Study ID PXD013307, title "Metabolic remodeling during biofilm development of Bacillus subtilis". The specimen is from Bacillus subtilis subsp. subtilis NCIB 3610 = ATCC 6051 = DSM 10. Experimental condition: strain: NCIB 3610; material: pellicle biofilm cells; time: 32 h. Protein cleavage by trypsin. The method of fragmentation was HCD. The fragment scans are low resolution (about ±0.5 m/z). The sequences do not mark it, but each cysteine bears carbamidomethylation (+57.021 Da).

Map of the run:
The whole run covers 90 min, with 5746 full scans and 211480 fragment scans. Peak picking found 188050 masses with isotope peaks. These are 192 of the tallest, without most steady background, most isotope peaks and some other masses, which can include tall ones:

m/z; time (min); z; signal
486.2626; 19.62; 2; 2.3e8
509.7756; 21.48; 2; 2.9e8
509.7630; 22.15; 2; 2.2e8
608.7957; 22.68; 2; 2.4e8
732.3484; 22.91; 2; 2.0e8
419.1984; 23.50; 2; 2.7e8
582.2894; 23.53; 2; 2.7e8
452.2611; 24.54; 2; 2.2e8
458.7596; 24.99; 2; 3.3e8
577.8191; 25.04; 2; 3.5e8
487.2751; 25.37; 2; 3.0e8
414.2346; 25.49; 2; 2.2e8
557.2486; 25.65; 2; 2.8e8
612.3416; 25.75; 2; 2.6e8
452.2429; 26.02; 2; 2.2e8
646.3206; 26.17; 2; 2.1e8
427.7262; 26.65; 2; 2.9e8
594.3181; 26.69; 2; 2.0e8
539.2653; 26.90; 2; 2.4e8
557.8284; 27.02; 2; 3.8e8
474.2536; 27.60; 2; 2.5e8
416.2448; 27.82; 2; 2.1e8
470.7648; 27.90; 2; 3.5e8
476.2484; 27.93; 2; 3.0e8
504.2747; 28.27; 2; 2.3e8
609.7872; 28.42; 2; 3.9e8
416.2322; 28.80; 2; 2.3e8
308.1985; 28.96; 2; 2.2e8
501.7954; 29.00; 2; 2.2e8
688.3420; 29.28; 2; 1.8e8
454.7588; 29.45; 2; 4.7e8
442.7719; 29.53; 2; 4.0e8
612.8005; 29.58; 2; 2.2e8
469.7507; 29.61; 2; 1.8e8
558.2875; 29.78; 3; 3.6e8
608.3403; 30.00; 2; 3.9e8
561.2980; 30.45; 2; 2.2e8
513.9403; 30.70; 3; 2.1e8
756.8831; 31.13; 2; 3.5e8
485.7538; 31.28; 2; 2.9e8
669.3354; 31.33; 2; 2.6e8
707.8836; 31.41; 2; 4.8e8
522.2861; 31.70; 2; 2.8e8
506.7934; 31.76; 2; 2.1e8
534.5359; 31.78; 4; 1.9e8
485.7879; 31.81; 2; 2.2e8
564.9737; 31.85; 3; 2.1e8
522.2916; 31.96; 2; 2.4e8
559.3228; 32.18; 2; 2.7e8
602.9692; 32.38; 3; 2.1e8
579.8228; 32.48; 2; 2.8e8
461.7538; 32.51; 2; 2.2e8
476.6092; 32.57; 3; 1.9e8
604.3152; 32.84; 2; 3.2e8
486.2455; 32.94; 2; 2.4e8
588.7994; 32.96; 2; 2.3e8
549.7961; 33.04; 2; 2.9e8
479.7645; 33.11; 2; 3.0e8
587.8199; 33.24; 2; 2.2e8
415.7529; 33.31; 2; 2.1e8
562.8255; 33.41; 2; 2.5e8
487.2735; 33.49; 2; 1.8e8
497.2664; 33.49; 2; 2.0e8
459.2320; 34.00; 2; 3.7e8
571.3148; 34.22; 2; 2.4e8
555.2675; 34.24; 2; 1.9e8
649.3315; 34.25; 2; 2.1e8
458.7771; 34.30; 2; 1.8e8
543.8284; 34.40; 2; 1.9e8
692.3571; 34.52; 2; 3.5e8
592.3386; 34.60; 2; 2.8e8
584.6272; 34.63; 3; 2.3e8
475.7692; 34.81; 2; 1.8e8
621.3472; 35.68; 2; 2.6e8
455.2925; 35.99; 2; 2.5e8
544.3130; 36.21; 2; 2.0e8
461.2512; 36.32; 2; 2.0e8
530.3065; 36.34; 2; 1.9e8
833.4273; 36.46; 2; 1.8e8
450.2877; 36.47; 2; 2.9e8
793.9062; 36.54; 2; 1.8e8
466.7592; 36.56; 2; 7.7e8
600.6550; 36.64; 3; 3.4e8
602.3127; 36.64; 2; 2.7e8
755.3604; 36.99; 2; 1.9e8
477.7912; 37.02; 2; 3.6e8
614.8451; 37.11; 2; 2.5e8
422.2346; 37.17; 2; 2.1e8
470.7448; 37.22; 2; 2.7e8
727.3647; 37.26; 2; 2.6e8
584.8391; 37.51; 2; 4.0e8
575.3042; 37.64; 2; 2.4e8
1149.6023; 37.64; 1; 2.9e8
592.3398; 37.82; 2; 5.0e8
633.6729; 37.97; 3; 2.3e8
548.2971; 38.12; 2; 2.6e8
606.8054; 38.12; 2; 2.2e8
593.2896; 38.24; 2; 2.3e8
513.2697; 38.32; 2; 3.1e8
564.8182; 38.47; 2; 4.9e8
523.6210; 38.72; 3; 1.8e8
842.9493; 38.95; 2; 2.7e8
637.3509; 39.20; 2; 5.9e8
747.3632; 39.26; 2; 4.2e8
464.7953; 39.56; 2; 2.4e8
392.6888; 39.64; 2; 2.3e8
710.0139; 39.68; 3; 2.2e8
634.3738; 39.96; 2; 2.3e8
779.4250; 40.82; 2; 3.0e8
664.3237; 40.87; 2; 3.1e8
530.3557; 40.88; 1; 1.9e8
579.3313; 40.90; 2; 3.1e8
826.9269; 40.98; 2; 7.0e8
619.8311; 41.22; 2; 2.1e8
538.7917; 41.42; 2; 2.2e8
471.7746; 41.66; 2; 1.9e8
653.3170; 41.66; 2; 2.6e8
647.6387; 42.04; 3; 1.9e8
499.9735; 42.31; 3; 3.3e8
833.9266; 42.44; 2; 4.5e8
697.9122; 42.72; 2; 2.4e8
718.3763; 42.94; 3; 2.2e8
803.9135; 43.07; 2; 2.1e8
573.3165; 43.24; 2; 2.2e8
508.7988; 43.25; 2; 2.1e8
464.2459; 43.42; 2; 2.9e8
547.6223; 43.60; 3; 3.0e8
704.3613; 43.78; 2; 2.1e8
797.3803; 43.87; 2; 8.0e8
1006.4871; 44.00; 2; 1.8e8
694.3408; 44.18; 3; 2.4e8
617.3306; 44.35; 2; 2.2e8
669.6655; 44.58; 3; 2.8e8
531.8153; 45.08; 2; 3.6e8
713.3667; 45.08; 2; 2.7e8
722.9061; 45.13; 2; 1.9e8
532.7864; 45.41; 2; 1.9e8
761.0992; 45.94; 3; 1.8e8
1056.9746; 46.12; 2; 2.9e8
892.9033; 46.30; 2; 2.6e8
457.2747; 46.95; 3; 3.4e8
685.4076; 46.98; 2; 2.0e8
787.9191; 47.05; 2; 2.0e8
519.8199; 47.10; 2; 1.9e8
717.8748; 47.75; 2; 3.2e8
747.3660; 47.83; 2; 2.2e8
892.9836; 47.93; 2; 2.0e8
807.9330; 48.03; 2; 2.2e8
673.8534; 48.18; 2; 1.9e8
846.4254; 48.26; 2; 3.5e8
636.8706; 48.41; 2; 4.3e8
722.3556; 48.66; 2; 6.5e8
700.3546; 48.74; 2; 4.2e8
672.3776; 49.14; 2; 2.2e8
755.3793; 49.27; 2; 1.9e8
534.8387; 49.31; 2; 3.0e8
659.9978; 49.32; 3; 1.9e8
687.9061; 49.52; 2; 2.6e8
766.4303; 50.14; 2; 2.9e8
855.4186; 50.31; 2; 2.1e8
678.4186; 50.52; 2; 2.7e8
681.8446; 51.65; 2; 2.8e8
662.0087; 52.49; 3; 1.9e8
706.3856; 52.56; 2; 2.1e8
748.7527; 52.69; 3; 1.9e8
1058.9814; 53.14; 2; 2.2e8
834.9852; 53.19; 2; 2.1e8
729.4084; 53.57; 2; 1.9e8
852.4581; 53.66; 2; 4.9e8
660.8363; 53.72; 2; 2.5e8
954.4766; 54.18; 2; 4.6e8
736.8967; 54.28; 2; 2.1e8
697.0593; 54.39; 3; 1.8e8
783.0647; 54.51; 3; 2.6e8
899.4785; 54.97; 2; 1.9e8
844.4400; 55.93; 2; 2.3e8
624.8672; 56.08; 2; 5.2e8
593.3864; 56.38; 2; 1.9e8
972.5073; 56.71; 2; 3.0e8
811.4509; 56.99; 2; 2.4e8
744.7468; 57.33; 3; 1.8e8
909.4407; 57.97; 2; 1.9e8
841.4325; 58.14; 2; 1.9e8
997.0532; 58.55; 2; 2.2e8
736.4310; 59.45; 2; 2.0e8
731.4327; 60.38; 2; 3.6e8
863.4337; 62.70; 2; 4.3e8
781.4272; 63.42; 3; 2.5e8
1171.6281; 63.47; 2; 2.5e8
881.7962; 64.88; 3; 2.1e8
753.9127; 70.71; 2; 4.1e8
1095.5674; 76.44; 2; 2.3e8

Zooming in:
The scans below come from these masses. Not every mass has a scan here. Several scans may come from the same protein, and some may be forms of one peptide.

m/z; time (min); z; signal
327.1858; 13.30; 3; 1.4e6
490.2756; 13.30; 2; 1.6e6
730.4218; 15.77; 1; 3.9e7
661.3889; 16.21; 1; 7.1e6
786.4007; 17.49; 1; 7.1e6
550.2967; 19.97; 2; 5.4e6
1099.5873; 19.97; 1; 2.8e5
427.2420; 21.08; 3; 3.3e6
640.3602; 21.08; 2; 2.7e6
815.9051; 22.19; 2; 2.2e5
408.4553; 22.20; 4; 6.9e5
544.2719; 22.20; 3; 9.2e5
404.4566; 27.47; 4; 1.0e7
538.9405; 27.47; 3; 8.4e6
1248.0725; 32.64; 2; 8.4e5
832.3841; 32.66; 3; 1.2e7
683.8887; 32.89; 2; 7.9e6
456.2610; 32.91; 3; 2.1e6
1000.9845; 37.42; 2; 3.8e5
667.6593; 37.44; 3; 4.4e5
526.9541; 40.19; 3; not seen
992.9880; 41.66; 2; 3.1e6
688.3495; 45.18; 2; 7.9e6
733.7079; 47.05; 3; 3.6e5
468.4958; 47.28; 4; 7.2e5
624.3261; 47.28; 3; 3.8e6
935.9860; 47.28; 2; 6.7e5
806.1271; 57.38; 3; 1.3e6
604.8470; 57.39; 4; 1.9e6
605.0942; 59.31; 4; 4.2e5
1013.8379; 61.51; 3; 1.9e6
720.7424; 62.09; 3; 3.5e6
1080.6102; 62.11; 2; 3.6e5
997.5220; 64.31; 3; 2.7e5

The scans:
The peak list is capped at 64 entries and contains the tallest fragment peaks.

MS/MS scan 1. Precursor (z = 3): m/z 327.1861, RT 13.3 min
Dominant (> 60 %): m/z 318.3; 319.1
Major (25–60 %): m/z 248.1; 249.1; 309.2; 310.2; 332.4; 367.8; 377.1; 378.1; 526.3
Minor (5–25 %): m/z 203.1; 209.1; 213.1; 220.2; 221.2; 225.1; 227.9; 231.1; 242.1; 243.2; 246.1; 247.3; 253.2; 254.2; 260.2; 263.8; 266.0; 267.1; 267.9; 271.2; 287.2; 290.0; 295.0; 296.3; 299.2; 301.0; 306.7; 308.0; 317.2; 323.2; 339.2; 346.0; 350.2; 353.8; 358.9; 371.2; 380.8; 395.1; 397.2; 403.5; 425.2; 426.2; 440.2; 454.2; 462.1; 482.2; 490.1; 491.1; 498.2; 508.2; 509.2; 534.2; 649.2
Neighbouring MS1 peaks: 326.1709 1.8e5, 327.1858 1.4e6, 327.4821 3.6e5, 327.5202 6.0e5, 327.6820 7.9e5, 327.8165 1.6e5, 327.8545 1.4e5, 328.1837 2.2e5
Peak labels: y3 +AVK at 317.2 | y6(2+) +GTH at 306.7 | b3 +GGR at 271.2 | b5 +PG at 425.2 | b5(2+) at 213.1 | b6 +T at 526.3 | b6(2+) at 263.8 | b7(2+) +H at 332.4 | b8(2+) +A at 367.8 | y3-H2O at 299.2 | b3-H2O at 253.2 | b4-H2O at 350.2 | a3 at 243.2
Rank 1: GGRPGTHAVK [confident]
Source protein: Putative acyl-CoA dehydrogenase YdbM (ydbM, P96608)

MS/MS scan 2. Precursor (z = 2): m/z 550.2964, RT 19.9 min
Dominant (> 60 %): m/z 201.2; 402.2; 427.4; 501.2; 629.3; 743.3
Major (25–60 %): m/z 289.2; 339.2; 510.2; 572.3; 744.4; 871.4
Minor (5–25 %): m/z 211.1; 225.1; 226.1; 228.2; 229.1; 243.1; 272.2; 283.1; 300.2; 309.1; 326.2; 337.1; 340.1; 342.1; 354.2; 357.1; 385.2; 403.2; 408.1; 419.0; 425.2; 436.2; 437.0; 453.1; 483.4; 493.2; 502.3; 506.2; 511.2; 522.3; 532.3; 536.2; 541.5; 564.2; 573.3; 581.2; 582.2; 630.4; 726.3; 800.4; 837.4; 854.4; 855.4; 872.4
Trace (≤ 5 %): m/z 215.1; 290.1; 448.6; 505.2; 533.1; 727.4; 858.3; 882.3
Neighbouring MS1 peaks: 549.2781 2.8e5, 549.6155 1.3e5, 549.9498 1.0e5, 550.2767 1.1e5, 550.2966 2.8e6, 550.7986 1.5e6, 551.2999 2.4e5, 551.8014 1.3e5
Peak labels: y2 +NR at 289.2 | y3 +I at 402.2 | y4 +V at 501.2 | y5 +A at 572.3 | y6 +G at 629.3 | y7 +N at 743.3 | y8 +Q at 871.4 | y8(2+) at 436.2 | b2 +EV at 229.1 | b3 +Q at 357.1 | y3-NH3 at 385.2 | y8-NH3 at 854.4 | b2-H2O at 211.1 | b4-H2O at 453.1 | b5-H2O at 510.2 | b6-H2O at 581.2 | a2 at 201.2 | parent-H2O(2+) at 541.5 | y3 iso1 at 403.2 | y4 iso1 at 502.3 | y5 iso1 at 573.3 | y6 iso1 at 630.4 | y7 iso1 at 744.4 | y8-NH3 iso1 at 855.4 | y8 iso1 at 872.4
Rank 1: EVQNGAVINR [confident]
Source protein: Putative acyl-CoA dehydrogenase YdbM (ydbM, P96608)

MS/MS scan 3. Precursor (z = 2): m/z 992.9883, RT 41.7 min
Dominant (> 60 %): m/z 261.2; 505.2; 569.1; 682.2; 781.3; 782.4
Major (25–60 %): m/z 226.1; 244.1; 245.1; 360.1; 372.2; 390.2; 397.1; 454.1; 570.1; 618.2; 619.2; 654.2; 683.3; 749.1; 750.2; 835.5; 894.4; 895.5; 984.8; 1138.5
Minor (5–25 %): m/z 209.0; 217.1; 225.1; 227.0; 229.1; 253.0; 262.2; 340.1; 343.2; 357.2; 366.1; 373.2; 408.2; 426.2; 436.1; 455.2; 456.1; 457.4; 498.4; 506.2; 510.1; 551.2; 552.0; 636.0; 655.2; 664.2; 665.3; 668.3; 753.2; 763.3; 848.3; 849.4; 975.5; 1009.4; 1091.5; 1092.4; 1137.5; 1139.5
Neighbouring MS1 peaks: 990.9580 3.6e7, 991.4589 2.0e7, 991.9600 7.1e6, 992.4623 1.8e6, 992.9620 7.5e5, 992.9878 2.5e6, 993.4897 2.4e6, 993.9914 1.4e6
Peak labels: y2 +NK at 261.2 | y3 +E at 390.2 | y4 +D at 505.2 | y5 +L at 618.2 | y6 +M at 749.1 | y7 +V at 848.3 | y9 +NE at 1091.5 | b5 at 454.1 | b6 +D at 569.1 | b7 +L at 682.2 | b8 +V at 781.3 | b9 +L at 894.4 | b11 +NE at 1137.5 | b5-H2O at 436.1 | b6-H2O at 551.2 | b7-H2O at 664.2 | b8-H2O at 763.3 | a5 at 426.2 | a7 at 654.2 | y4 iso1 at 506.2
Rank 1: ATGSHDLVLNEVMLDENK [confident]
Source protein: Putative acyl-CoA dehydrogenase YdbM (ydbM, P96608)

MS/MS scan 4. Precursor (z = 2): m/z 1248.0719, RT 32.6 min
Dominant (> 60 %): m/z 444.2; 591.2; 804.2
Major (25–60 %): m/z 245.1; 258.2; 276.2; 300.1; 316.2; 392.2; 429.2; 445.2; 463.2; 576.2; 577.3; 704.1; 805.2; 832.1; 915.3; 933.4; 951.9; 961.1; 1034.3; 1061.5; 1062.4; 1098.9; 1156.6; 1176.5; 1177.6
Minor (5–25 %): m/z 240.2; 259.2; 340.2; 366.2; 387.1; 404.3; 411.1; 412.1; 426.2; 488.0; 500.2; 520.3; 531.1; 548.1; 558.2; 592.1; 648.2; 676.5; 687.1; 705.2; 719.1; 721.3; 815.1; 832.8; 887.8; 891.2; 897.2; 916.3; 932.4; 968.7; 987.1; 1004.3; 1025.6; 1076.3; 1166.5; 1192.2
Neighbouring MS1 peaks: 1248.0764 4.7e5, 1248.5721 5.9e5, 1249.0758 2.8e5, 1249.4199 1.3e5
Peak labels: y2 +EK at 276.2 | y4 +PA at 444.2 | y5 +F at 591.2 | y8 +QGR at 932.4 | y9 +E at 1061.5 | y10 +D at 1176.5 | y19(2+) at 1098.9 | b3 +IAD at 300.1 | b4 +E at 429.2 | b5 +F at 576.2 | b6 +Q at 704.1 | b8 +QT at 933.4 | b9 +A at 1004.3 | y4-H2O at 426.2 | b4-H2O at 411.1 | b5-H2O at 558.2 | b8-H2O at 915.3 | a5 at 548.1 | y5 iso1 at 592.1 | b6 iso1 at 705.2
Rank 1: IADEFQQTAAEDDEQGRFPAEK [confident]
Source protein: Putative acyl-CoA dehydrogenase YdbM (ydbM, P96608)

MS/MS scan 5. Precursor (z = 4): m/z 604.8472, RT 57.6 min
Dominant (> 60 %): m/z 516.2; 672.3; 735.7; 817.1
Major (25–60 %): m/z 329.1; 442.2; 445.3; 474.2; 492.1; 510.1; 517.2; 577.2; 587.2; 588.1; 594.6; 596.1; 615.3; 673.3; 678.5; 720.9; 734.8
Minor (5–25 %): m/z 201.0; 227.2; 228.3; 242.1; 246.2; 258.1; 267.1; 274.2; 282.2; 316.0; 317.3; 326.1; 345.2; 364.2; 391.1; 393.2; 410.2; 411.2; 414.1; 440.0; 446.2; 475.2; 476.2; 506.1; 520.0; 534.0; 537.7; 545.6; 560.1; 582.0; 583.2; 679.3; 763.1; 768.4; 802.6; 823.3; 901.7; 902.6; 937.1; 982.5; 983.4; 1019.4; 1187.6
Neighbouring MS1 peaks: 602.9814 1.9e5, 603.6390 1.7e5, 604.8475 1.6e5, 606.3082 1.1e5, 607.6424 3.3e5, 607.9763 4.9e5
Peak labels: y2 +AR at 246.2 | y3 +A at 317.3 | y4 +Q at 445.3 | y5 +A at 516.2 | y6 +V at 615.3 | y7 +G at 672.3 | y8(2+) +L at 393.2 | y20(3+) at 720.9 | b10(2+) at 537.7 | b11 +I at 1187.6 | b11(2+) at 594.6 | b13(2+) +PA at 678.5 | b14(2+) +I at 734.8 | b17(2+) +YLG at 901.7 | y8-NH3 at 768.4 | y5 iso1 at 517.2 | y7 iso1 at 673.3
Rank 1: GAKPNGWLLHIPAIYLGVAQAAR [confident]
Source protein: Putative acyl-CoA dehydrogenase YdbM (ydbM, P96608)

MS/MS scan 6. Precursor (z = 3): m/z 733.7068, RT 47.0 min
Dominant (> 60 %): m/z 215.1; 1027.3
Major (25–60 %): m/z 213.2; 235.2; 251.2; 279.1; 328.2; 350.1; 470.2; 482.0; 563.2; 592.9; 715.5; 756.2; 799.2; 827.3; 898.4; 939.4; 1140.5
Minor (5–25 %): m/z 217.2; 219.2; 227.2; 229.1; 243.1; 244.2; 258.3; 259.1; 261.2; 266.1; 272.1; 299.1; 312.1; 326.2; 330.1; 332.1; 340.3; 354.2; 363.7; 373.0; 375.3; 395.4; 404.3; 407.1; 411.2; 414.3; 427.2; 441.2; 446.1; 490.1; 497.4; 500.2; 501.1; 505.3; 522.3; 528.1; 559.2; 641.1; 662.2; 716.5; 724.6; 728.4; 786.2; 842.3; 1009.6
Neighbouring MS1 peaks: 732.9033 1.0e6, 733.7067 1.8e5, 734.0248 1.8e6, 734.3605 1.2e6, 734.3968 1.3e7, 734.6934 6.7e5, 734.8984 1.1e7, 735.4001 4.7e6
Peak labels: y4 at 414.3 | y7 +SLN at 728.4 | y8 +N at 842.3 | y9 +P at 939.4 | y9(2+) at 470.2 | b2 +DY at 279.1 | b3 +A at 350.1 | b19(2+) at 1027.3 | b3-H2O at 332.1 | a2 at 251.2
Rank 1: DYAVQFASKYSPNSLNGPIK [fairly confident]
Source protein: a variant or close relative of Putative acyl-CoA dehydrogenase YdbM (ydbM, P96608)

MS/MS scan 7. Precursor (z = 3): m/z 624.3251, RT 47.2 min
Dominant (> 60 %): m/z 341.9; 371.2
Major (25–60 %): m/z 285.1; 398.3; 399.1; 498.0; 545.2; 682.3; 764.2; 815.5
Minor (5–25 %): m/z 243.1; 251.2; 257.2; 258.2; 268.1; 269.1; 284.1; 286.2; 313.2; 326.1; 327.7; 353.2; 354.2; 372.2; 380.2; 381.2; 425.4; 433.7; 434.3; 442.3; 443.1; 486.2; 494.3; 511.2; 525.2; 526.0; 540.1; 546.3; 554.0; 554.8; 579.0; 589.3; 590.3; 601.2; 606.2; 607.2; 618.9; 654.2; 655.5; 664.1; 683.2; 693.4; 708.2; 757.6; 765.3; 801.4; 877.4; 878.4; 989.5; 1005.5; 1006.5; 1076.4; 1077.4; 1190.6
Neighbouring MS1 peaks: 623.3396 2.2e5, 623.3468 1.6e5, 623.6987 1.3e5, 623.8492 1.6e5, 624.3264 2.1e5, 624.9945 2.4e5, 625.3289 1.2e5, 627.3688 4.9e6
Peak labels: y3 +PVR at 371.2 | y4 +D at 486.2 | y5 +D at 601.2 | y6 +Y at 764.2 | y7 +L at 877.4 | y8 +Q at 1005.5 | y9 +A at 1076.4 | y11(2+) +HI at 664.1 | y14(3+) +FLF at 579.0 | b2 +HF at 285.1 | b4 +LF at 545.2 | b5 +H at 682.3 | b5(2+) at 341.9 | b7(2+) +IA at 433.7 | b8(2+) +Q at 498.0 | b9(2+) +L at 554.8 | b11(2+) +YD at 693.4 | y3-H2O at 353.2 | y3-NH3 at 354.2 | b2-NH3 at 268.1 | a2 or y2-NH3 at 257.2 | b6(2+) or b3 at 398.3 | y3 iso1 at 372.2 | y6 iso1 at 765.3 | y7 iso1 at 878.4 | y8 iso1 at 1006.5 | y9 iso1 at 1077.4
Rank 1: HFLFHIAQLYDDPVR [confident]
Source protein: Putative acyl-CoA dehydrogenase YdbM (ydbM, P96608)

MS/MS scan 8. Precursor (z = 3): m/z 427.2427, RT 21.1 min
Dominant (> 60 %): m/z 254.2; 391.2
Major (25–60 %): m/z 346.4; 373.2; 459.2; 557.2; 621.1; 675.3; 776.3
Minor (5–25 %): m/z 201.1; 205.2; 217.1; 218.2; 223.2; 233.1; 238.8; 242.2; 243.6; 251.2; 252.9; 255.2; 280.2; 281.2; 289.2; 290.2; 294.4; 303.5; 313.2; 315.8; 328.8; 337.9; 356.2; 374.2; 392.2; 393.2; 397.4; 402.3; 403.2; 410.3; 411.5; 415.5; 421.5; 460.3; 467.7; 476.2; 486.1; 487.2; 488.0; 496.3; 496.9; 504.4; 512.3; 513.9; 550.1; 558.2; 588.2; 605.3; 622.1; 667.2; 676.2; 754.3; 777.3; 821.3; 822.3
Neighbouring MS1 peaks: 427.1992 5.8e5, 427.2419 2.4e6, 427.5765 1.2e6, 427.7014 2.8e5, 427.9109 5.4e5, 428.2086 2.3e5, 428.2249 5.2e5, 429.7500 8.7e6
Peak labels: y2 +AK at 218.2 | y3 +A at 289.2 | y5 +LG at 459.2 | y6 +E at 588.2 | y7 +S at 675.3 | y8 +T at 776.3 | y10(2+) +HL at 513.9 | b2 +RP at 254.2 | b3 +H at 391.2 | b4 +L at 504.4 | b4(2+) at 252.9 | b5 +T at 605.3 | b5(2+) at 303.5 | b7 +SE at 821.3 | b7(2+) at 411.5 | b8(2+) +L at 467.7 | b9(2+) +G at 496.3 | y2-NH3 at 201.1 | b3-H2O at 373.2 | b7-H2O(2+) at 402.3 | a4 at 476.2 | y4 or b6(2+) at 346.4 | b4-NH3 or b9-H2O(2+) at 487.2 | parent-H2O(3+) at 421.5 | b3 iso1 at 392.2 | y5 iso1 at 460.3 | y7 iso1 at 676.2 | y8 iso1 at 777.3 | b7 iso1 at 822.3
Rank 1: RPHLTSELGAAK [confident]
Source protein: Putative acyl-CoA dehydrogenase YdbM (ydbM, P96608)

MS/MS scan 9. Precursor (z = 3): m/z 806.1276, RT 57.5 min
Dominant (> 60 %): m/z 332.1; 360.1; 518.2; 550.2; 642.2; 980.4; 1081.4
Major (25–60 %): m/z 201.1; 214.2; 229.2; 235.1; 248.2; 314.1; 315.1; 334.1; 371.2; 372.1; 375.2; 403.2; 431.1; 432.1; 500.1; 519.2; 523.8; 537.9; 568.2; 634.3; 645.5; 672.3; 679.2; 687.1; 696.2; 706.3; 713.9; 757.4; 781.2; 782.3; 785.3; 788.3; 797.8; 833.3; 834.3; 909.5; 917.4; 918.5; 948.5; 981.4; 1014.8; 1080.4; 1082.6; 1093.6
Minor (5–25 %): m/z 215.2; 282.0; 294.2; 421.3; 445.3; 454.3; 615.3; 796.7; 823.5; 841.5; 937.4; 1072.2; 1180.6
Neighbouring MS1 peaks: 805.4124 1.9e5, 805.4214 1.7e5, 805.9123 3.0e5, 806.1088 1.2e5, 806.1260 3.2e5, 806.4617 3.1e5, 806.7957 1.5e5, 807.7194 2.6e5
Same neutral mass as scan 5, at another charge and at about the same time. The peaks in common include that scan's b10(2+), y4 and y7.
Peak labels: y4 at 445.3 | y7 +GVA at 672.3 | y8 +L at 785.3 | y9 +Y at 948.5 | y20(2+) at 1080.4 | y22(2+) +AK at 1180.6 | b5(2+) at 235.1 | b9 at 937.4 | b10(2+) +H at 537.9 | a3 at 229.2 | a9 at 909.5 | y6 or y12(2+) at 615.3
Rank 1: GAKPNGWLLHIPAIYLGVAQAAR [confident]
Source protein: Putative acyl-CoA dehydrogenase YdbM (ydbM, P96608)

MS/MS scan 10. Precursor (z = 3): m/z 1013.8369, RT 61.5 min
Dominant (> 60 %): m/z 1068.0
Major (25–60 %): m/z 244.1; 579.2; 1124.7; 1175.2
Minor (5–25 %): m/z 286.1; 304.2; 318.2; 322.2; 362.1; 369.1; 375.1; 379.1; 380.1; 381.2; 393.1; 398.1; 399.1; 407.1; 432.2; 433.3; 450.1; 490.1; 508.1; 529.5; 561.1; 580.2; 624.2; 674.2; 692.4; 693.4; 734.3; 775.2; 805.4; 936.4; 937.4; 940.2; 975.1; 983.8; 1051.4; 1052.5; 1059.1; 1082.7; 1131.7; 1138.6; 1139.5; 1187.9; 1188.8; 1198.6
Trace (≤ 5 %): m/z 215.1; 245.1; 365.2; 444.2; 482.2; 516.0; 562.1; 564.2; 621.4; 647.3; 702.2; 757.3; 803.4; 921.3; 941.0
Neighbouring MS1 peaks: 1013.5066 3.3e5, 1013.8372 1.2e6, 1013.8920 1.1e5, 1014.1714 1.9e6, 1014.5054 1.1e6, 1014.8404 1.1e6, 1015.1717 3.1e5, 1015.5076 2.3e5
Peak labels: y2 +ER at 304.2 | y3 +Q at 432.2 | y5 +LF at 692.4 | y6 +L at 805.4 | y7 +M at 936.4 | y8 +D at 1051.4 | y17(2+) at 940.2 | y18(2+) +S at 983.8 | b3 +DAG at 244.1 | b4 +Y at 407.1 | b5 +T at 508.1 | y2-H2O at 286.1 | b5-H2O at 490.1 | a4 at 379.1 | b6-H2O or y4-H2O at 561.1 | b6 or y4 at 579.2 | y5 iso1 at 693.4 | y7 iso1 at 937.4
Rank 1: DAGYTALTLPASHGGGGISVYDMLLFQER [fairly confident]
Source protein: Putative acyl-CoA dehydrogenase YdbM (ydbM, P96608)

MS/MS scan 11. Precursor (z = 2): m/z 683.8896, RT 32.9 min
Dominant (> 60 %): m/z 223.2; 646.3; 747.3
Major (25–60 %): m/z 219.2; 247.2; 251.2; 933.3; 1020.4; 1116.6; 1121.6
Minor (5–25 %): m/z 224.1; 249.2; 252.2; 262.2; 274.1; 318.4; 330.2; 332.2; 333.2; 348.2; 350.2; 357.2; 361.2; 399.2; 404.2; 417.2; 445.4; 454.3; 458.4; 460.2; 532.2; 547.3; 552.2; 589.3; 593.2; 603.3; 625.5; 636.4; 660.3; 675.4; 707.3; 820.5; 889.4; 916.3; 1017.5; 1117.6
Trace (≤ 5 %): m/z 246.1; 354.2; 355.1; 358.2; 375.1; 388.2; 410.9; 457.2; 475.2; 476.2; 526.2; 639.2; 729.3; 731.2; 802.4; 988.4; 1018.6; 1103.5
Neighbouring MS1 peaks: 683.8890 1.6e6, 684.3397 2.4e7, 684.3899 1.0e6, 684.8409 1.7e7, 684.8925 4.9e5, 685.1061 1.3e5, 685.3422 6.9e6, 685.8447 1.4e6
Peak labels: y2 +DK at 262.2 | y3 +V at 361.2 | y4 +V at 460.2 | y10 at 1017.5 | y11 +V at 1116.6 | b2 +HI at 251.2 | b3 +V at 350.2 | b6 +TNA at 636.4 | b7 +A at 707.3 | b8 +L at 820.5 | b3-H2O at 332.2 | b9-H2O at 889.4 | a2 at 223.2 | y5 or b5-H2O at 547.3 | y10 iso1 at 1018.6 | y11 iso1 at 1117.6
Rank 1: HIVTNAALSVVDK [confident]
Source protein: Putative acyl-CoA dehydrogenase YdbM (ydbM, P96608)

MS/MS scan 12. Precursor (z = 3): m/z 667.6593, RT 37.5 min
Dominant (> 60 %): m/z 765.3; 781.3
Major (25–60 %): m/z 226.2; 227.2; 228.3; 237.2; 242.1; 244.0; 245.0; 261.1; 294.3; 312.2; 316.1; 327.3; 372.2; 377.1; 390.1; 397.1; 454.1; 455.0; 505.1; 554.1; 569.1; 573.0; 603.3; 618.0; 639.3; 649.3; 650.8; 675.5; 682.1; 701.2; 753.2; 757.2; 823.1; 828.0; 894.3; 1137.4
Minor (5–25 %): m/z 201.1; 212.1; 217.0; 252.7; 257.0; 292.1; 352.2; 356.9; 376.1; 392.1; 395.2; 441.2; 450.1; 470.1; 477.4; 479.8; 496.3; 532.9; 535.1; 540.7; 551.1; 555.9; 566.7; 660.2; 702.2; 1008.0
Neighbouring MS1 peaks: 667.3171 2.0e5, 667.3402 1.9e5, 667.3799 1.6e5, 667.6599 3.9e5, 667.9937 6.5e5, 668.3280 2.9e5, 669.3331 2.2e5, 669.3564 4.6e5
Relative to scan 3, this peptide measures about 15.99 Da heavier. Recurring here: scan 3's b6, b7, b8, b9, b11, y2, y3 and y4. Moved by the same mass: scan 3's y6 to 765.3.
Peak labels: y2 +NK at 261.1 | y3 +E at 390.1 | y4 +D at 505.1 | y6 +M(+15.99)L at 765.3 | y9(2+) +NEV at 554.1 | y11(2+) +VL at 660.2 | b5 at 454.1 | b6 +D at 569.1 | b7 +L at 682.1 | b8 +V at 781.3 | b9 +L at 894.3 | b11 +NE at 1137.4 | y2-NH3 at 244.0 | b3-H2O at 212.1 | b6-H2O at 551.1
Rank 1: ATGSHDLVLNEVM(+15.99)LDENK [confident]
Source protein: Putative acyl-CoA dehydrogenase YdbM (ydbM, P96608)

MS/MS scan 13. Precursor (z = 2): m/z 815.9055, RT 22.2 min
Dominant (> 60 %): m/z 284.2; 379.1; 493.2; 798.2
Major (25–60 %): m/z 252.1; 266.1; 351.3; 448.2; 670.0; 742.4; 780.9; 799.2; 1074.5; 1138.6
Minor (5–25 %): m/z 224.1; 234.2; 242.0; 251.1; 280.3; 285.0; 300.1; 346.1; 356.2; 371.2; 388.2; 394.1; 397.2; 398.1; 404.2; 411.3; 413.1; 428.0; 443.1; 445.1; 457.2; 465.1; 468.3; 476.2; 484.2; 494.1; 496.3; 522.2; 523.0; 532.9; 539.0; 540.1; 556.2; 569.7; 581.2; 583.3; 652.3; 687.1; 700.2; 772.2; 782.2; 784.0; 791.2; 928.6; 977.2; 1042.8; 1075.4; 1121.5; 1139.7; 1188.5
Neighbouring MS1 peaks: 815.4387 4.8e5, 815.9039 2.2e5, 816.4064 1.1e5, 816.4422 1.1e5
Peak labels: y2 +HK at 284.2 | y3 +I at 397.2 | y4 +V at 496.3 | y10 at 1138.6 | b3 +AGL at 242.0 | b4 +H at 379.1 | b5 +N at 493.2 | y2-H2O at 266.1 | y10-NH3 at 1121.5 | b3-H2O at 224.1 | b5-NH3 at 476.2 | a5 at 465.1 | b5 iso1 at 494.1 | y10 iso1 at 1139.7
Rank 1: AGLHNPPM(+15.99)DDAVIHK [confident]
Source protein: Putative acyl-CoA dehydrogenase YdbM (ydbM, P96608)

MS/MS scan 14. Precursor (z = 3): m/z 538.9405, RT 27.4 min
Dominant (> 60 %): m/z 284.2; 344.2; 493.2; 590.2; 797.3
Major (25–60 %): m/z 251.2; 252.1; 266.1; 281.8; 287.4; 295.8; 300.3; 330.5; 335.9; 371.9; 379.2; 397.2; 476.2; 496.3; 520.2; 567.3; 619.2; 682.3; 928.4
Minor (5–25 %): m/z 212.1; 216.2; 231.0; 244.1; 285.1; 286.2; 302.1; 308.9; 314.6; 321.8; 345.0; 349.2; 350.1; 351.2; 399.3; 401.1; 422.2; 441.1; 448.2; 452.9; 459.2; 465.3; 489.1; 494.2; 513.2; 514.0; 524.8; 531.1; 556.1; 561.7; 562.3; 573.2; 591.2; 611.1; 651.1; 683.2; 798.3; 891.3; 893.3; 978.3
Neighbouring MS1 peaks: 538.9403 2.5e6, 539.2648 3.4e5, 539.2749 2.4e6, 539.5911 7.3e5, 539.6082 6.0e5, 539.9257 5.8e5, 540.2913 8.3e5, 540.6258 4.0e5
Relative to scan 13, this peptide measures about 16.00 Da lighter. Shared peaks include that scan's b5, y2, y3 and y4.
Peak labels: y2 +HK at 284.2 | y3 +I at 397.2 | y4 +V at 496.3 | y5 +A at 567.3 | y6 +D at 682.3 | y7 +D at 797.3 | y7(2+) at 399.3 | y8 +M at 928.4 | y9(2+) +P at 513.2 | y10(2+) +P at 561.7 | y11(2+) +N at 619.2 | b5 at 493.2 | b6 +P at 590.2 | b6(2+) at 295.8 | b7(2+) +P at 344.2 | b10(2+) +MDD at 524.8 | y2-H2O at 266.1 | b6-NH3 at 573.2 | b4 or y3-H2O at 379.2 | b5 iso1 at 494.2 | b6 iso1 at 591.2 | y6 iso1 at 683.2 | y7 iso1 at 798.3
Rank 1: AGLHNPPMDDAVIHK [confident]
Source protein: Putative acyl-CoA dehydrogenase YdbM (ydbM, P96608)

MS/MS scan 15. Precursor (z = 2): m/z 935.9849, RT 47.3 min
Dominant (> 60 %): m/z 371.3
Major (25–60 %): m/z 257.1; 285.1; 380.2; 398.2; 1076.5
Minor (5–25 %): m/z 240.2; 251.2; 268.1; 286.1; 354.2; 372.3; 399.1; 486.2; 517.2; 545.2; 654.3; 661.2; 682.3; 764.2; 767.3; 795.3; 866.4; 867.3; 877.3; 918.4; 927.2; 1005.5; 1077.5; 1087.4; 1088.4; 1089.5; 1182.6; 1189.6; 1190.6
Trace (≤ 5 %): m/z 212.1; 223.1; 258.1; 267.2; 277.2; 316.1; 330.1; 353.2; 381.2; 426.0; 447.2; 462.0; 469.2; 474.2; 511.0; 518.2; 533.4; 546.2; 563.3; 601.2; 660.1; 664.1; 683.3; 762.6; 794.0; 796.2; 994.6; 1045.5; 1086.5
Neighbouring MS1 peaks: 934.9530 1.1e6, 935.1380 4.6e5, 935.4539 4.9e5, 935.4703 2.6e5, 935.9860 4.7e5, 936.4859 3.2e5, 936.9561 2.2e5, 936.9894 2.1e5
Same neutral mass as scan 7, in a different charge state and at about the same time. Recurring here: scan 7's b5, y3, y4, y5, y6, y7, y8 and y9.
Peak labels: y3 +PVR at 371.3 | y4 +D at 486.2 | y5 +D at 601.2 | y6 +Y at 764.2 | y7 +L at 877.3 | y8 +Q at 1005.5 | y9 +A at 1076.5 | y10 +I at 1189.6 | y13(2+) +LFH at 794.0 | b2 +HF at 285.1 | b3 +L at 398.2 | b4 +F at 545.2 | b5 +H at 682.3 | b6 +I at 795.3 | b7 +A at 866.4 | b8 +Q at 994.6 | y3-H2O at 353.2 | y3-NH3 at 354.2 | y4-NH3 at 469.2 | b2-H2O at 267.2 | b3-H2O at 380.2 | a2 at 257.1 | a4 at 517.2 | a5 at 654.3 | parent-H2O(2+) at 927.2 | y3 iso1 at 372.3 | b3 iso1 at 399.1 | b4 iso1 at 546.2 | b5 iso1 at 683.3 | b6 iso1 at 796.2 | y9 iso1 at 1077.5 | y10 iso1 at 1190.6
Rank 1: HFLFHIAQLYDDPVR [confident]
Source protein: Putative acyl-CoA dehydrogenase YdbM (ydbM, P96608)

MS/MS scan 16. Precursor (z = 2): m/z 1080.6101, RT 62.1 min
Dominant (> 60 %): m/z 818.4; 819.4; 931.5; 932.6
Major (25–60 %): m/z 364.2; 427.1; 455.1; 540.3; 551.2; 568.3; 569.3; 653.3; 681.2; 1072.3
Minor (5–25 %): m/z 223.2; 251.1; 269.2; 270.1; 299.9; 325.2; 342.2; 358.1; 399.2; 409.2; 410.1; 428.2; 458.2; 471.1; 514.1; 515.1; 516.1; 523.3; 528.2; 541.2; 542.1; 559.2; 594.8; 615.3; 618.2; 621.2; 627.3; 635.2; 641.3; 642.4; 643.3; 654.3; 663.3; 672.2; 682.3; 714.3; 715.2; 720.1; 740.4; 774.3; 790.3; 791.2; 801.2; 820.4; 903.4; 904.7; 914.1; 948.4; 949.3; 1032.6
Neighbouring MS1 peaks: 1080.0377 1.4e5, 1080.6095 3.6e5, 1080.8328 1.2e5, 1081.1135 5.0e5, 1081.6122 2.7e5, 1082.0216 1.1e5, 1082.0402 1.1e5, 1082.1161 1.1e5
Peak labels: y5 at 516.1 | y9 at 948.4 | y14(2+) at 740.4 | b3 +PNG at 269.2 | b4 +W at 455.1 | b5 +L at 568.3 | b6 +L at 681.2 | b7 +H at 818.4 | b8 +I at 931.5 | b3-H2O at 251.1 | b5-NH3 at 551.2 | b6-H2O at 663.3 | a5 at 540.3 | a6 at 653.3 | a8 at 903.4 | a4 or y4-H2O at 427.1 | y6 or y12(2+) at 615.3 | y7 or y13(2+) at 672.2 | b8 iso1 at 932.6 | y9 iso1 at 949.3
Rank 1: PNGWLLHIPAIYLGVAQAAR [confident]
Source protein: Putative acyl-CoA dehydrogenase YdbM (ydbM, P96608)

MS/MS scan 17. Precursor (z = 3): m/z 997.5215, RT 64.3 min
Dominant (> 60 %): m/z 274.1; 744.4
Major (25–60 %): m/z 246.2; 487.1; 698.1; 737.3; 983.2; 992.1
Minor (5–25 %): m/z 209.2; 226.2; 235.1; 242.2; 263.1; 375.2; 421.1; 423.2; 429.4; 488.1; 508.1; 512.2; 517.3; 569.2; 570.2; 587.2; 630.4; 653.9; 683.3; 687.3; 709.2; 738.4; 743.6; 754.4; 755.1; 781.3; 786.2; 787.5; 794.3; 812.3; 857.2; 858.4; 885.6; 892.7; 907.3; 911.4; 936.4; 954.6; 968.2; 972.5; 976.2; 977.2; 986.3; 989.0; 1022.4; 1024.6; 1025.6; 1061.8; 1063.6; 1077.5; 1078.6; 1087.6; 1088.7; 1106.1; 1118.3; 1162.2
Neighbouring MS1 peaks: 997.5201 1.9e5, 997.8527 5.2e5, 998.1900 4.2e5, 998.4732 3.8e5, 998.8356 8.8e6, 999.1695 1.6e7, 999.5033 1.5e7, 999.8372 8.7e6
Peak labels: y6 at 683.3 | y7 +E at 812.3 | y8 +V at 911.4 | y9 +L at 1024.6 | y12(2+) +ENK at 698.1 | y17(2+) at 992.1 | b8 at 781.3 | y7-H2O at 794.3 | b6 or b11(2+) at 569.2 | y9 iso1 at 1025.6
Rank 1: ATGSHDLVLNEVMLDENKLVELLQGPR [fairly confident]
Source protein: Putative acyl-CoA dehydrogenase YdbM (ydbM, P96608)

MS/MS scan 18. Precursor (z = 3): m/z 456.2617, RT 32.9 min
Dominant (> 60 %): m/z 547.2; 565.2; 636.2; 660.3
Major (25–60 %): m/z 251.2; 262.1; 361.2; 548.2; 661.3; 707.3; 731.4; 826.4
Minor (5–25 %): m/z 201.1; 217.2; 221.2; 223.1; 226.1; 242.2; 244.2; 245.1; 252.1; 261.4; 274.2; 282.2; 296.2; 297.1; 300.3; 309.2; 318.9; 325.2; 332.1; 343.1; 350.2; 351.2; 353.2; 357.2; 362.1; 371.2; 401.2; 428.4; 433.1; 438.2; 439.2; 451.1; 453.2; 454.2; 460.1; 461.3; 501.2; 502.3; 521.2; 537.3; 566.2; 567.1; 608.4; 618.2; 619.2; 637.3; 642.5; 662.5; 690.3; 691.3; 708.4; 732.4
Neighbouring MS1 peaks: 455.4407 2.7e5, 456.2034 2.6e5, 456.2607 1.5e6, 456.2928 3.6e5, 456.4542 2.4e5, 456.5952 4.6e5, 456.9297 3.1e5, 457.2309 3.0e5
Same neutral mass as scan 11, in a different charge state and at about the same time. Recurring here: scan 11's b2, b3, b6, b7, y2, y3 and y4.
Peak labels: y2 +DK at 262.1 | y3 +V at 361.2 | y4 +V at 460.1 | y5 +S at 547.2 | y6 +L at 660.3 | y7 +A at 731.4 | b2 +HI at 251.2 | b3 +V at 350.2 | b4 +T at 451.1 | b4(2+) at 226.1 | b5 +N at 565.2 | b6 +A at 636.2 | b6(2+) at 318.9 | b7 +A at 707.3 | b9(2+) +LS at 454.2 | y3-H2O at 343.1 | b3-H2O at 332.1 | b4-H2O at 433.1 | b6-H2O at 618.2 | a2 at 223.1 | a5 at 537.3 | y5(2+) or b5-H2O(2+) at 274.2 | b3 iso1 at 351.2 | y3 iso1 at 362.1 | b5 iso1 at 566.2 | b6 iso1 at 637.3 | y6 iso1 at 661.3 | b7 iso1 at 708.4 | y7 iso1 at 732.4
Rank 1: HIVTNAALSVVDK [confident]
Source protein: Putative acyl-CoA dehydrogenase YdbM (ydbM, P96608)

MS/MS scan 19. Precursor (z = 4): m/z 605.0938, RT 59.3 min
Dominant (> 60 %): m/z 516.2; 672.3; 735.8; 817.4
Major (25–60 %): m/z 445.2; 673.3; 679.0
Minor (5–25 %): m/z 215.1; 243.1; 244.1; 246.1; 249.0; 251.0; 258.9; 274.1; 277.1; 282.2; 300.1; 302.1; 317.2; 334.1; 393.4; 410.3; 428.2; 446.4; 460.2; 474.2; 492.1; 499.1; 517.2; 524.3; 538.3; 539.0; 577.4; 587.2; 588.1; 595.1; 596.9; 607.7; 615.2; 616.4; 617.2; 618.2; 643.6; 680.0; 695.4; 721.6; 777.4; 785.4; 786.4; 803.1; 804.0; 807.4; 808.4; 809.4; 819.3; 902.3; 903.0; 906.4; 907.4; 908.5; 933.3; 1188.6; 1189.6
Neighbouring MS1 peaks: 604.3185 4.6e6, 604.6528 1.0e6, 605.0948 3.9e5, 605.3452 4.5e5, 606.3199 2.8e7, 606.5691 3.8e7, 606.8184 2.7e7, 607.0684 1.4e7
Relative to scan 9, this peptide measures about 0.99 Da heavier. Shared peaks include scan 9's b10(2+), y4, y7 and y8.
Peak labels: y2 +AR at 246.1 | y3 +A at 317.2 | y4 +Q at 445.2 | y5 +A at 516.2 | y7 +GV at 672.3 | y8 +L at 785.4 | y8(2+) at 393.4 | b10(2+) at 538.3 | b11 +I at 1188.6 | b11(2+) at 595.1 | b12(2+) +P at 643.6 | b13(2+) +A at 679.0 | b14(2+) +I at 735.8 | b15(2+) +Y at 817.4 | b17(2+) +LG at 902.3 | y3-NH3 at 300.1 | y4-NH3 at 428.2 | y5-NH3 at 499.1 | b8-H2O at 807.4 | y6 or y12(2+) at 615.2 | y4 iso1 at 446.4 | y5 iso1 at 517.2 | y7 iso1 at 673.3 | y8 iso1 at 786.4 | b11 iso1 at 1189.6
Rank 1: GAKPN(+0.98)GWLLHIPAIYLGVAQAAR [fairly confident]
Source protein: Putative acyl-CoA dehydrogenase YdbM (ydbM, P96608)

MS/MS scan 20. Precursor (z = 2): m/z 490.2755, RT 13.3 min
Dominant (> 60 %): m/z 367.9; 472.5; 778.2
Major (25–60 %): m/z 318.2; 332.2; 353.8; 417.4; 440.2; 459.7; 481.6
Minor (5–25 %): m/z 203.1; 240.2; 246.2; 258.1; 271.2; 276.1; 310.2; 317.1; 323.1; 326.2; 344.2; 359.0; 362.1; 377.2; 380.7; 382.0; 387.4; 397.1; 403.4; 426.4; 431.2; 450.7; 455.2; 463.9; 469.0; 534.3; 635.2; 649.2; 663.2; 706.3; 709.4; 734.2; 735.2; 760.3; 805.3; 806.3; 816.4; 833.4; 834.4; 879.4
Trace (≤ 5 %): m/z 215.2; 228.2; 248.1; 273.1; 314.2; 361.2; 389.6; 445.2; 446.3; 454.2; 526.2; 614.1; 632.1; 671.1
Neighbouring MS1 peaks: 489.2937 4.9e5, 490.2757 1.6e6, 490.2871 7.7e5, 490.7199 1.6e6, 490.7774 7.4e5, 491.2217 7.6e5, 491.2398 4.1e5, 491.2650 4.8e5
Same neutral mass as scan 1, at another charge and at about the same time. Shared peaks include that scan's b3, b6, b7(2+) and y3.
Peak labels: y2 +VK at 246.2 | y3 +A at 317.1 | y4 +H at 454.2 | y7 +PGT at 709.4 | b3 +GGR at 271.2 | b6 +PGT at 526.2 | b7 +H at 663.2 | b7(2+) at 332.2 | b8 +A at 734.2 | b9 +V at 833.4 | b9(2+) at 417.4 | y2-H2O at 228.2 | b9-NH3 at 816.4 | a7 at 635.2 | b4 or b8(2+) at 367.9 | parent-H2O(2+) at 481.6 | b8 iso1 at 735.2 | b9 iso1 at 834.4
Rank 1: GGRPGTHAVK [confident]
Source protein: Putative acyl-CoA dehydrogenase YdbM (ydbM, P96608)

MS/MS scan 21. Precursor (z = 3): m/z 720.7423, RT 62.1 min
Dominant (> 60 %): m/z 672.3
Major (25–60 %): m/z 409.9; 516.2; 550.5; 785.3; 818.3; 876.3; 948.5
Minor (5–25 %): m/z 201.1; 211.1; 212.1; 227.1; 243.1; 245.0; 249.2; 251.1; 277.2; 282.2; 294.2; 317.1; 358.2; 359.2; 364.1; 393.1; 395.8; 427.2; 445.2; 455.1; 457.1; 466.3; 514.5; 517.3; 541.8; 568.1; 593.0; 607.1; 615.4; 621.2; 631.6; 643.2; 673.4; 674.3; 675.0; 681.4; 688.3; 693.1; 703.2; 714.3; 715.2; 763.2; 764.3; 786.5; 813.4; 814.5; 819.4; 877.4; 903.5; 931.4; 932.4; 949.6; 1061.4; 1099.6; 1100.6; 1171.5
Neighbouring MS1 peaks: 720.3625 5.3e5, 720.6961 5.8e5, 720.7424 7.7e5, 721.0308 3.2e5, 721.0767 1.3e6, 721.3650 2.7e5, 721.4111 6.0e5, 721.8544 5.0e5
The same neutral mass as scan 16, in a different charge state and at about the same time. Recurring here: scan 16's b4, b5, b6, b7, y5 and y9.
Peak labels: y3 +AAR at 317.1 | y4 +Q at 445.2 | y5 +A at 516.2 | y7 +GV at 672.3 | y8 +L at 785.3 | y8(2+) at 393.1 | y9 +Y at 948.5 | y10 +I at 1061.4 | b2 +PN at 212.1 | b4 +GW at 455.1 | b5 +L at 568.1 | b6 +L at 681.4 | b7 +H at 818.3 | b7(2+) at 409.9 | b8(2+) +I at 466.3 | b10 +PA at 1099.6 | b10(2+) at 550.5 | b11(2+) +I at 607.1 | b12(2+) +Y at 688.3 | b3-H2O at 251.1 | a8 at 903.5 | y4-H2O or a4 at 427.2 | y6 or y12(2+) at 615.4 | b8 or y9-NH3 at 931.4 | y5 iso1 at 517.3 | y7 iso1 at 673.4 | b7 iso1 at 819.4 | y9 iso1 at 949.6 | b10 iso1 at 1100.6
Rank 1: PNGWLLHIPAIYLGVAQAAR [confident]
Source protein: Putative acyl-CoA dehydrogenase YdbM (ydbM, P96608)

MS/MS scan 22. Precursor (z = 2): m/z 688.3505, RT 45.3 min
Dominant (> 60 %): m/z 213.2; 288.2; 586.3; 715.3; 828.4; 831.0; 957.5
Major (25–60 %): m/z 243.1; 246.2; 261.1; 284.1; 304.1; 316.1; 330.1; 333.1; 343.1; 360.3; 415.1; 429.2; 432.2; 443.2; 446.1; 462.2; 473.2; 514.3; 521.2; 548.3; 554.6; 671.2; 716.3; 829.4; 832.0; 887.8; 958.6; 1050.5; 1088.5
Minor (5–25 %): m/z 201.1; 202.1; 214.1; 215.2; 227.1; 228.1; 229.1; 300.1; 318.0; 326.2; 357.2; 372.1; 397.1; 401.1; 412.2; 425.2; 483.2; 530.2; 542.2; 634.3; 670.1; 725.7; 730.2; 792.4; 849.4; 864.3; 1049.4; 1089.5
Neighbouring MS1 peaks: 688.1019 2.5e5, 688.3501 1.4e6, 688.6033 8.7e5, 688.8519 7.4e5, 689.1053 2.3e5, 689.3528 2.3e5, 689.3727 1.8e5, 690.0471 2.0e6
Peak labels: y2 +AR at 246.2 | y3 +N at 360.3 | y4 +L at 473.2 | y5 +L at 586.3 | y6 +E at 715.3 | y7 +L at 828.4 | y7(2+) at 415.1 | y8 +E at 957.5 | y9 +M at 1088.5 | b3 +TGE at 288.2 | b5 +ME at 548.3 | y3-NH3 at 343.1 | b4-H2O at 401.1 | b5-H2O at 530.2 | y6 iso1 at 716.3 | y7 iso1 at 829.4 | y8 iso1 at 958.6 | y9 iso1 at 1089.5
Rank 1: TGEMELELLNAR [confident]
Source protein: Putative acyl-CoA dehydrogenase YdbM (ydbM, P96608)

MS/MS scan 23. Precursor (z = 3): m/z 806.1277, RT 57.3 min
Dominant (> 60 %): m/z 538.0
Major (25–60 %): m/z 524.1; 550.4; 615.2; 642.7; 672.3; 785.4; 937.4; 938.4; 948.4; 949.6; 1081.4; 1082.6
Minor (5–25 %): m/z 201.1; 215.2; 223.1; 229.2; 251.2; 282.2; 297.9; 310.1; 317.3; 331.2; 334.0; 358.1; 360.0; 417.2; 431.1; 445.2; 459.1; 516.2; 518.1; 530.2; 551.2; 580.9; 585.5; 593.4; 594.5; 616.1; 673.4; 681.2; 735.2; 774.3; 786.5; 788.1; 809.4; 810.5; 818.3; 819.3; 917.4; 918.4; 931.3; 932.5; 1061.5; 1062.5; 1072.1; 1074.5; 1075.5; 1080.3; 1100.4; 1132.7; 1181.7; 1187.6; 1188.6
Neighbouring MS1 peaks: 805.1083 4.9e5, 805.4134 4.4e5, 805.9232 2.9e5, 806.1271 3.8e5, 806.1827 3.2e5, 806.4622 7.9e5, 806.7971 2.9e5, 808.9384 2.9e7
Same precursor as scan 9 and at about the same time. The peaks in common include that scan's b9, b10(2+), y4, y7, y8 and y9.
Peak labels: y4 at 445.2 | y4(2+) at 223.1 | y5 +A at 516.2 | y6 +V at 615.2 | y7 +G at 672.3 | y8 +L at 785.4 | y9 +Y at 948.4 | y10 +I at 1061.5 | y11 +A at 1132.7 | b9 at 937.4 | b10 +H at 1074.5 | b10(2+) at 538.0 | b11 +I at 1187.6 | b11(2+) at 594.5 | b12(2+) +P at 642.7 | y7 iso1 at 673.4 | y8 iso1 at 786.5 | y9 iso1 at 949.6
Rank 1: GAKPNGWLLHIPAIYLGVAQAAR [confident]
Source protein: Putative acyl-CoA dehydrogenase YdbM (ydbM, P96608)

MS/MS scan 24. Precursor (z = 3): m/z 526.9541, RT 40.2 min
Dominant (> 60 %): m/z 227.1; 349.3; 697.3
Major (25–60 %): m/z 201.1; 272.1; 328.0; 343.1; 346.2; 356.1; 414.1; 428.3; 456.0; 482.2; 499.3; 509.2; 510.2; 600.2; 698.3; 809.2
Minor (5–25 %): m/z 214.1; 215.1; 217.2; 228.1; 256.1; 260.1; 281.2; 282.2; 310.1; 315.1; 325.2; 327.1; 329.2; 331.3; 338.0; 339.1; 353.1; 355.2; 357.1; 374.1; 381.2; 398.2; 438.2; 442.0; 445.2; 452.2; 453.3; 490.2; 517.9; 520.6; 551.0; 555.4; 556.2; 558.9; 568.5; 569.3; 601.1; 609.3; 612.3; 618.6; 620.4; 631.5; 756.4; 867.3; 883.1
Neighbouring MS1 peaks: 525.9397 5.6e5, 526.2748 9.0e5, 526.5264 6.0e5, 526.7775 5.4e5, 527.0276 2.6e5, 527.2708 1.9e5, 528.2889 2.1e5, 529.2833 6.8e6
Peak labels: y5 at 555.4 | y6 +G at 612.3 | y10(2+) at 490.2 | y11(2+) +R at 568.5 | b4 at 343.1 | b6 +TR at 600.2 | b4-H2O at 325.2 | b6 iso1 at 601.1
Rank 1: TGSPTRGGRPGTHAVK [doubtful]
Source protein: Putative acyl-CoA dehydrogenase YdbM (ydbM, P96608), if the peptide is right

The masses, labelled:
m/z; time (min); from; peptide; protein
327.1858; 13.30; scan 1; GGRPGTHAVK; ydbM
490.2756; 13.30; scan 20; GGRPGTHAVK; ydbM
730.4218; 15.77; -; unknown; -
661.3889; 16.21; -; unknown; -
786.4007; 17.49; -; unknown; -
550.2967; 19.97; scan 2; EVQNGAVINR; ydbM
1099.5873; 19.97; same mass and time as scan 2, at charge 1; EVQNGAVINR; ydbM
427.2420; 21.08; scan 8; RPHLTSELGAAK; ydbM
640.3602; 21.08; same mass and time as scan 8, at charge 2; RPHLTSELGAAK; ydbM
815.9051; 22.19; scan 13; AGLHNPPM(+15.99)DDAVIHK; ydbM
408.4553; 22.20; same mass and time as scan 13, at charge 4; AGLHNPPM(+15.99)DDAVIHK; ydbM
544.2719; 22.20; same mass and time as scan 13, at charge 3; AGLHNPPM(+15.99)DDAVIHK; ydbM
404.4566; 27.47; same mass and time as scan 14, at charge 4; AGLHNPPMDDAVIHK; ydbM
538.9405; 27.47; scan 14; AGLHNPPMDDAVIHK; ydbM
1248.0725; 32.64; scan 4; IADEFQQTAAEDDEQGRFPAEK; ydbM
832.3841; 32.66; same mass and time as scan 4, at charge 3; IADEFQQTAAEDDEQGRFPAEK; ydbM
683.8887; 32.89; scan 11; HIVTNAALSVVDK; ydbM
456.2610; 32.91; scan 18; HIVTNAALSVVDK; ydbM
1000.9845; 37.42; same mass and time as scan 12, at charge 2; ATGSHDLVLNEVM(+15.99)LDENK; ydbM
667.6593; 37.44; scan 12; ATGSHDLVLNEVM(+15.99)LDENK; ydbM
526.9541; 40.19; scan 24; TGSPTRGGRPGTHAVK (only a guess); ydbM, if the peptide is right
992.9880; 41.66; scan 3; ATGSHDLVLNEVMLDENK; ydbM
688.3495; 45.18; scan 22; TGEMELELLNAR; ydbM
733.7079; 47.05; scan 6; DYAVQFASKYSPNSLNGPIK; a variant or close relative of ydbM
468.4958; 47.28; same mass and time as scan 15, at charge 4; HFLFHIAQLYDDPVR; ydbM
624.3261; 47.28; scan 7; HFLFHIAQLYDDPVR; ydbM
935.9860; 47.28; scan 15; HFLFHIAQLYDDPVR; ydbM
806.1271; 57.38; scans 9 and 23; GAKPNGWLLHIPAIYLGVAQAAR; ydbM
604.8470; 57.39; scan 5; GAKPNGWLLHIPAIYLGVAQAAR; ydbM
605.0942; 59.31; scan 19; GAKPN(+0.98)GWLLHIPAIYLGVAQAAR; ydbM
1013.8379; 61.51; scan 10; DAGYTALTLPASHGGGGISVYDMLLFQER; ydbM
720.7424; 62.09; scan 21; PNGWLLHIPAIYLGVAQAAR; ydbM
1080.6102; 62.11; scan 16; PNGWLLHIPAIYLGVAQAAR; ydbM
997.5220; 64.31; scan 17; ATGSHDLVLNEVMLDENKLVELLQGPR; ydbM

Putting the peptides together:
- Scans 1, 2, 3, 4, 5, 6, 7, 8, 9, 10, 11, 12, 13, 14, 15, 16, 17, 18, 19, 20, 21, 22 and 23: 14 peptides of Putative acyl-CoA dehydrogenase YdbM (ydbM, P96608) or of its close relatives. Scan 24 may belong here too.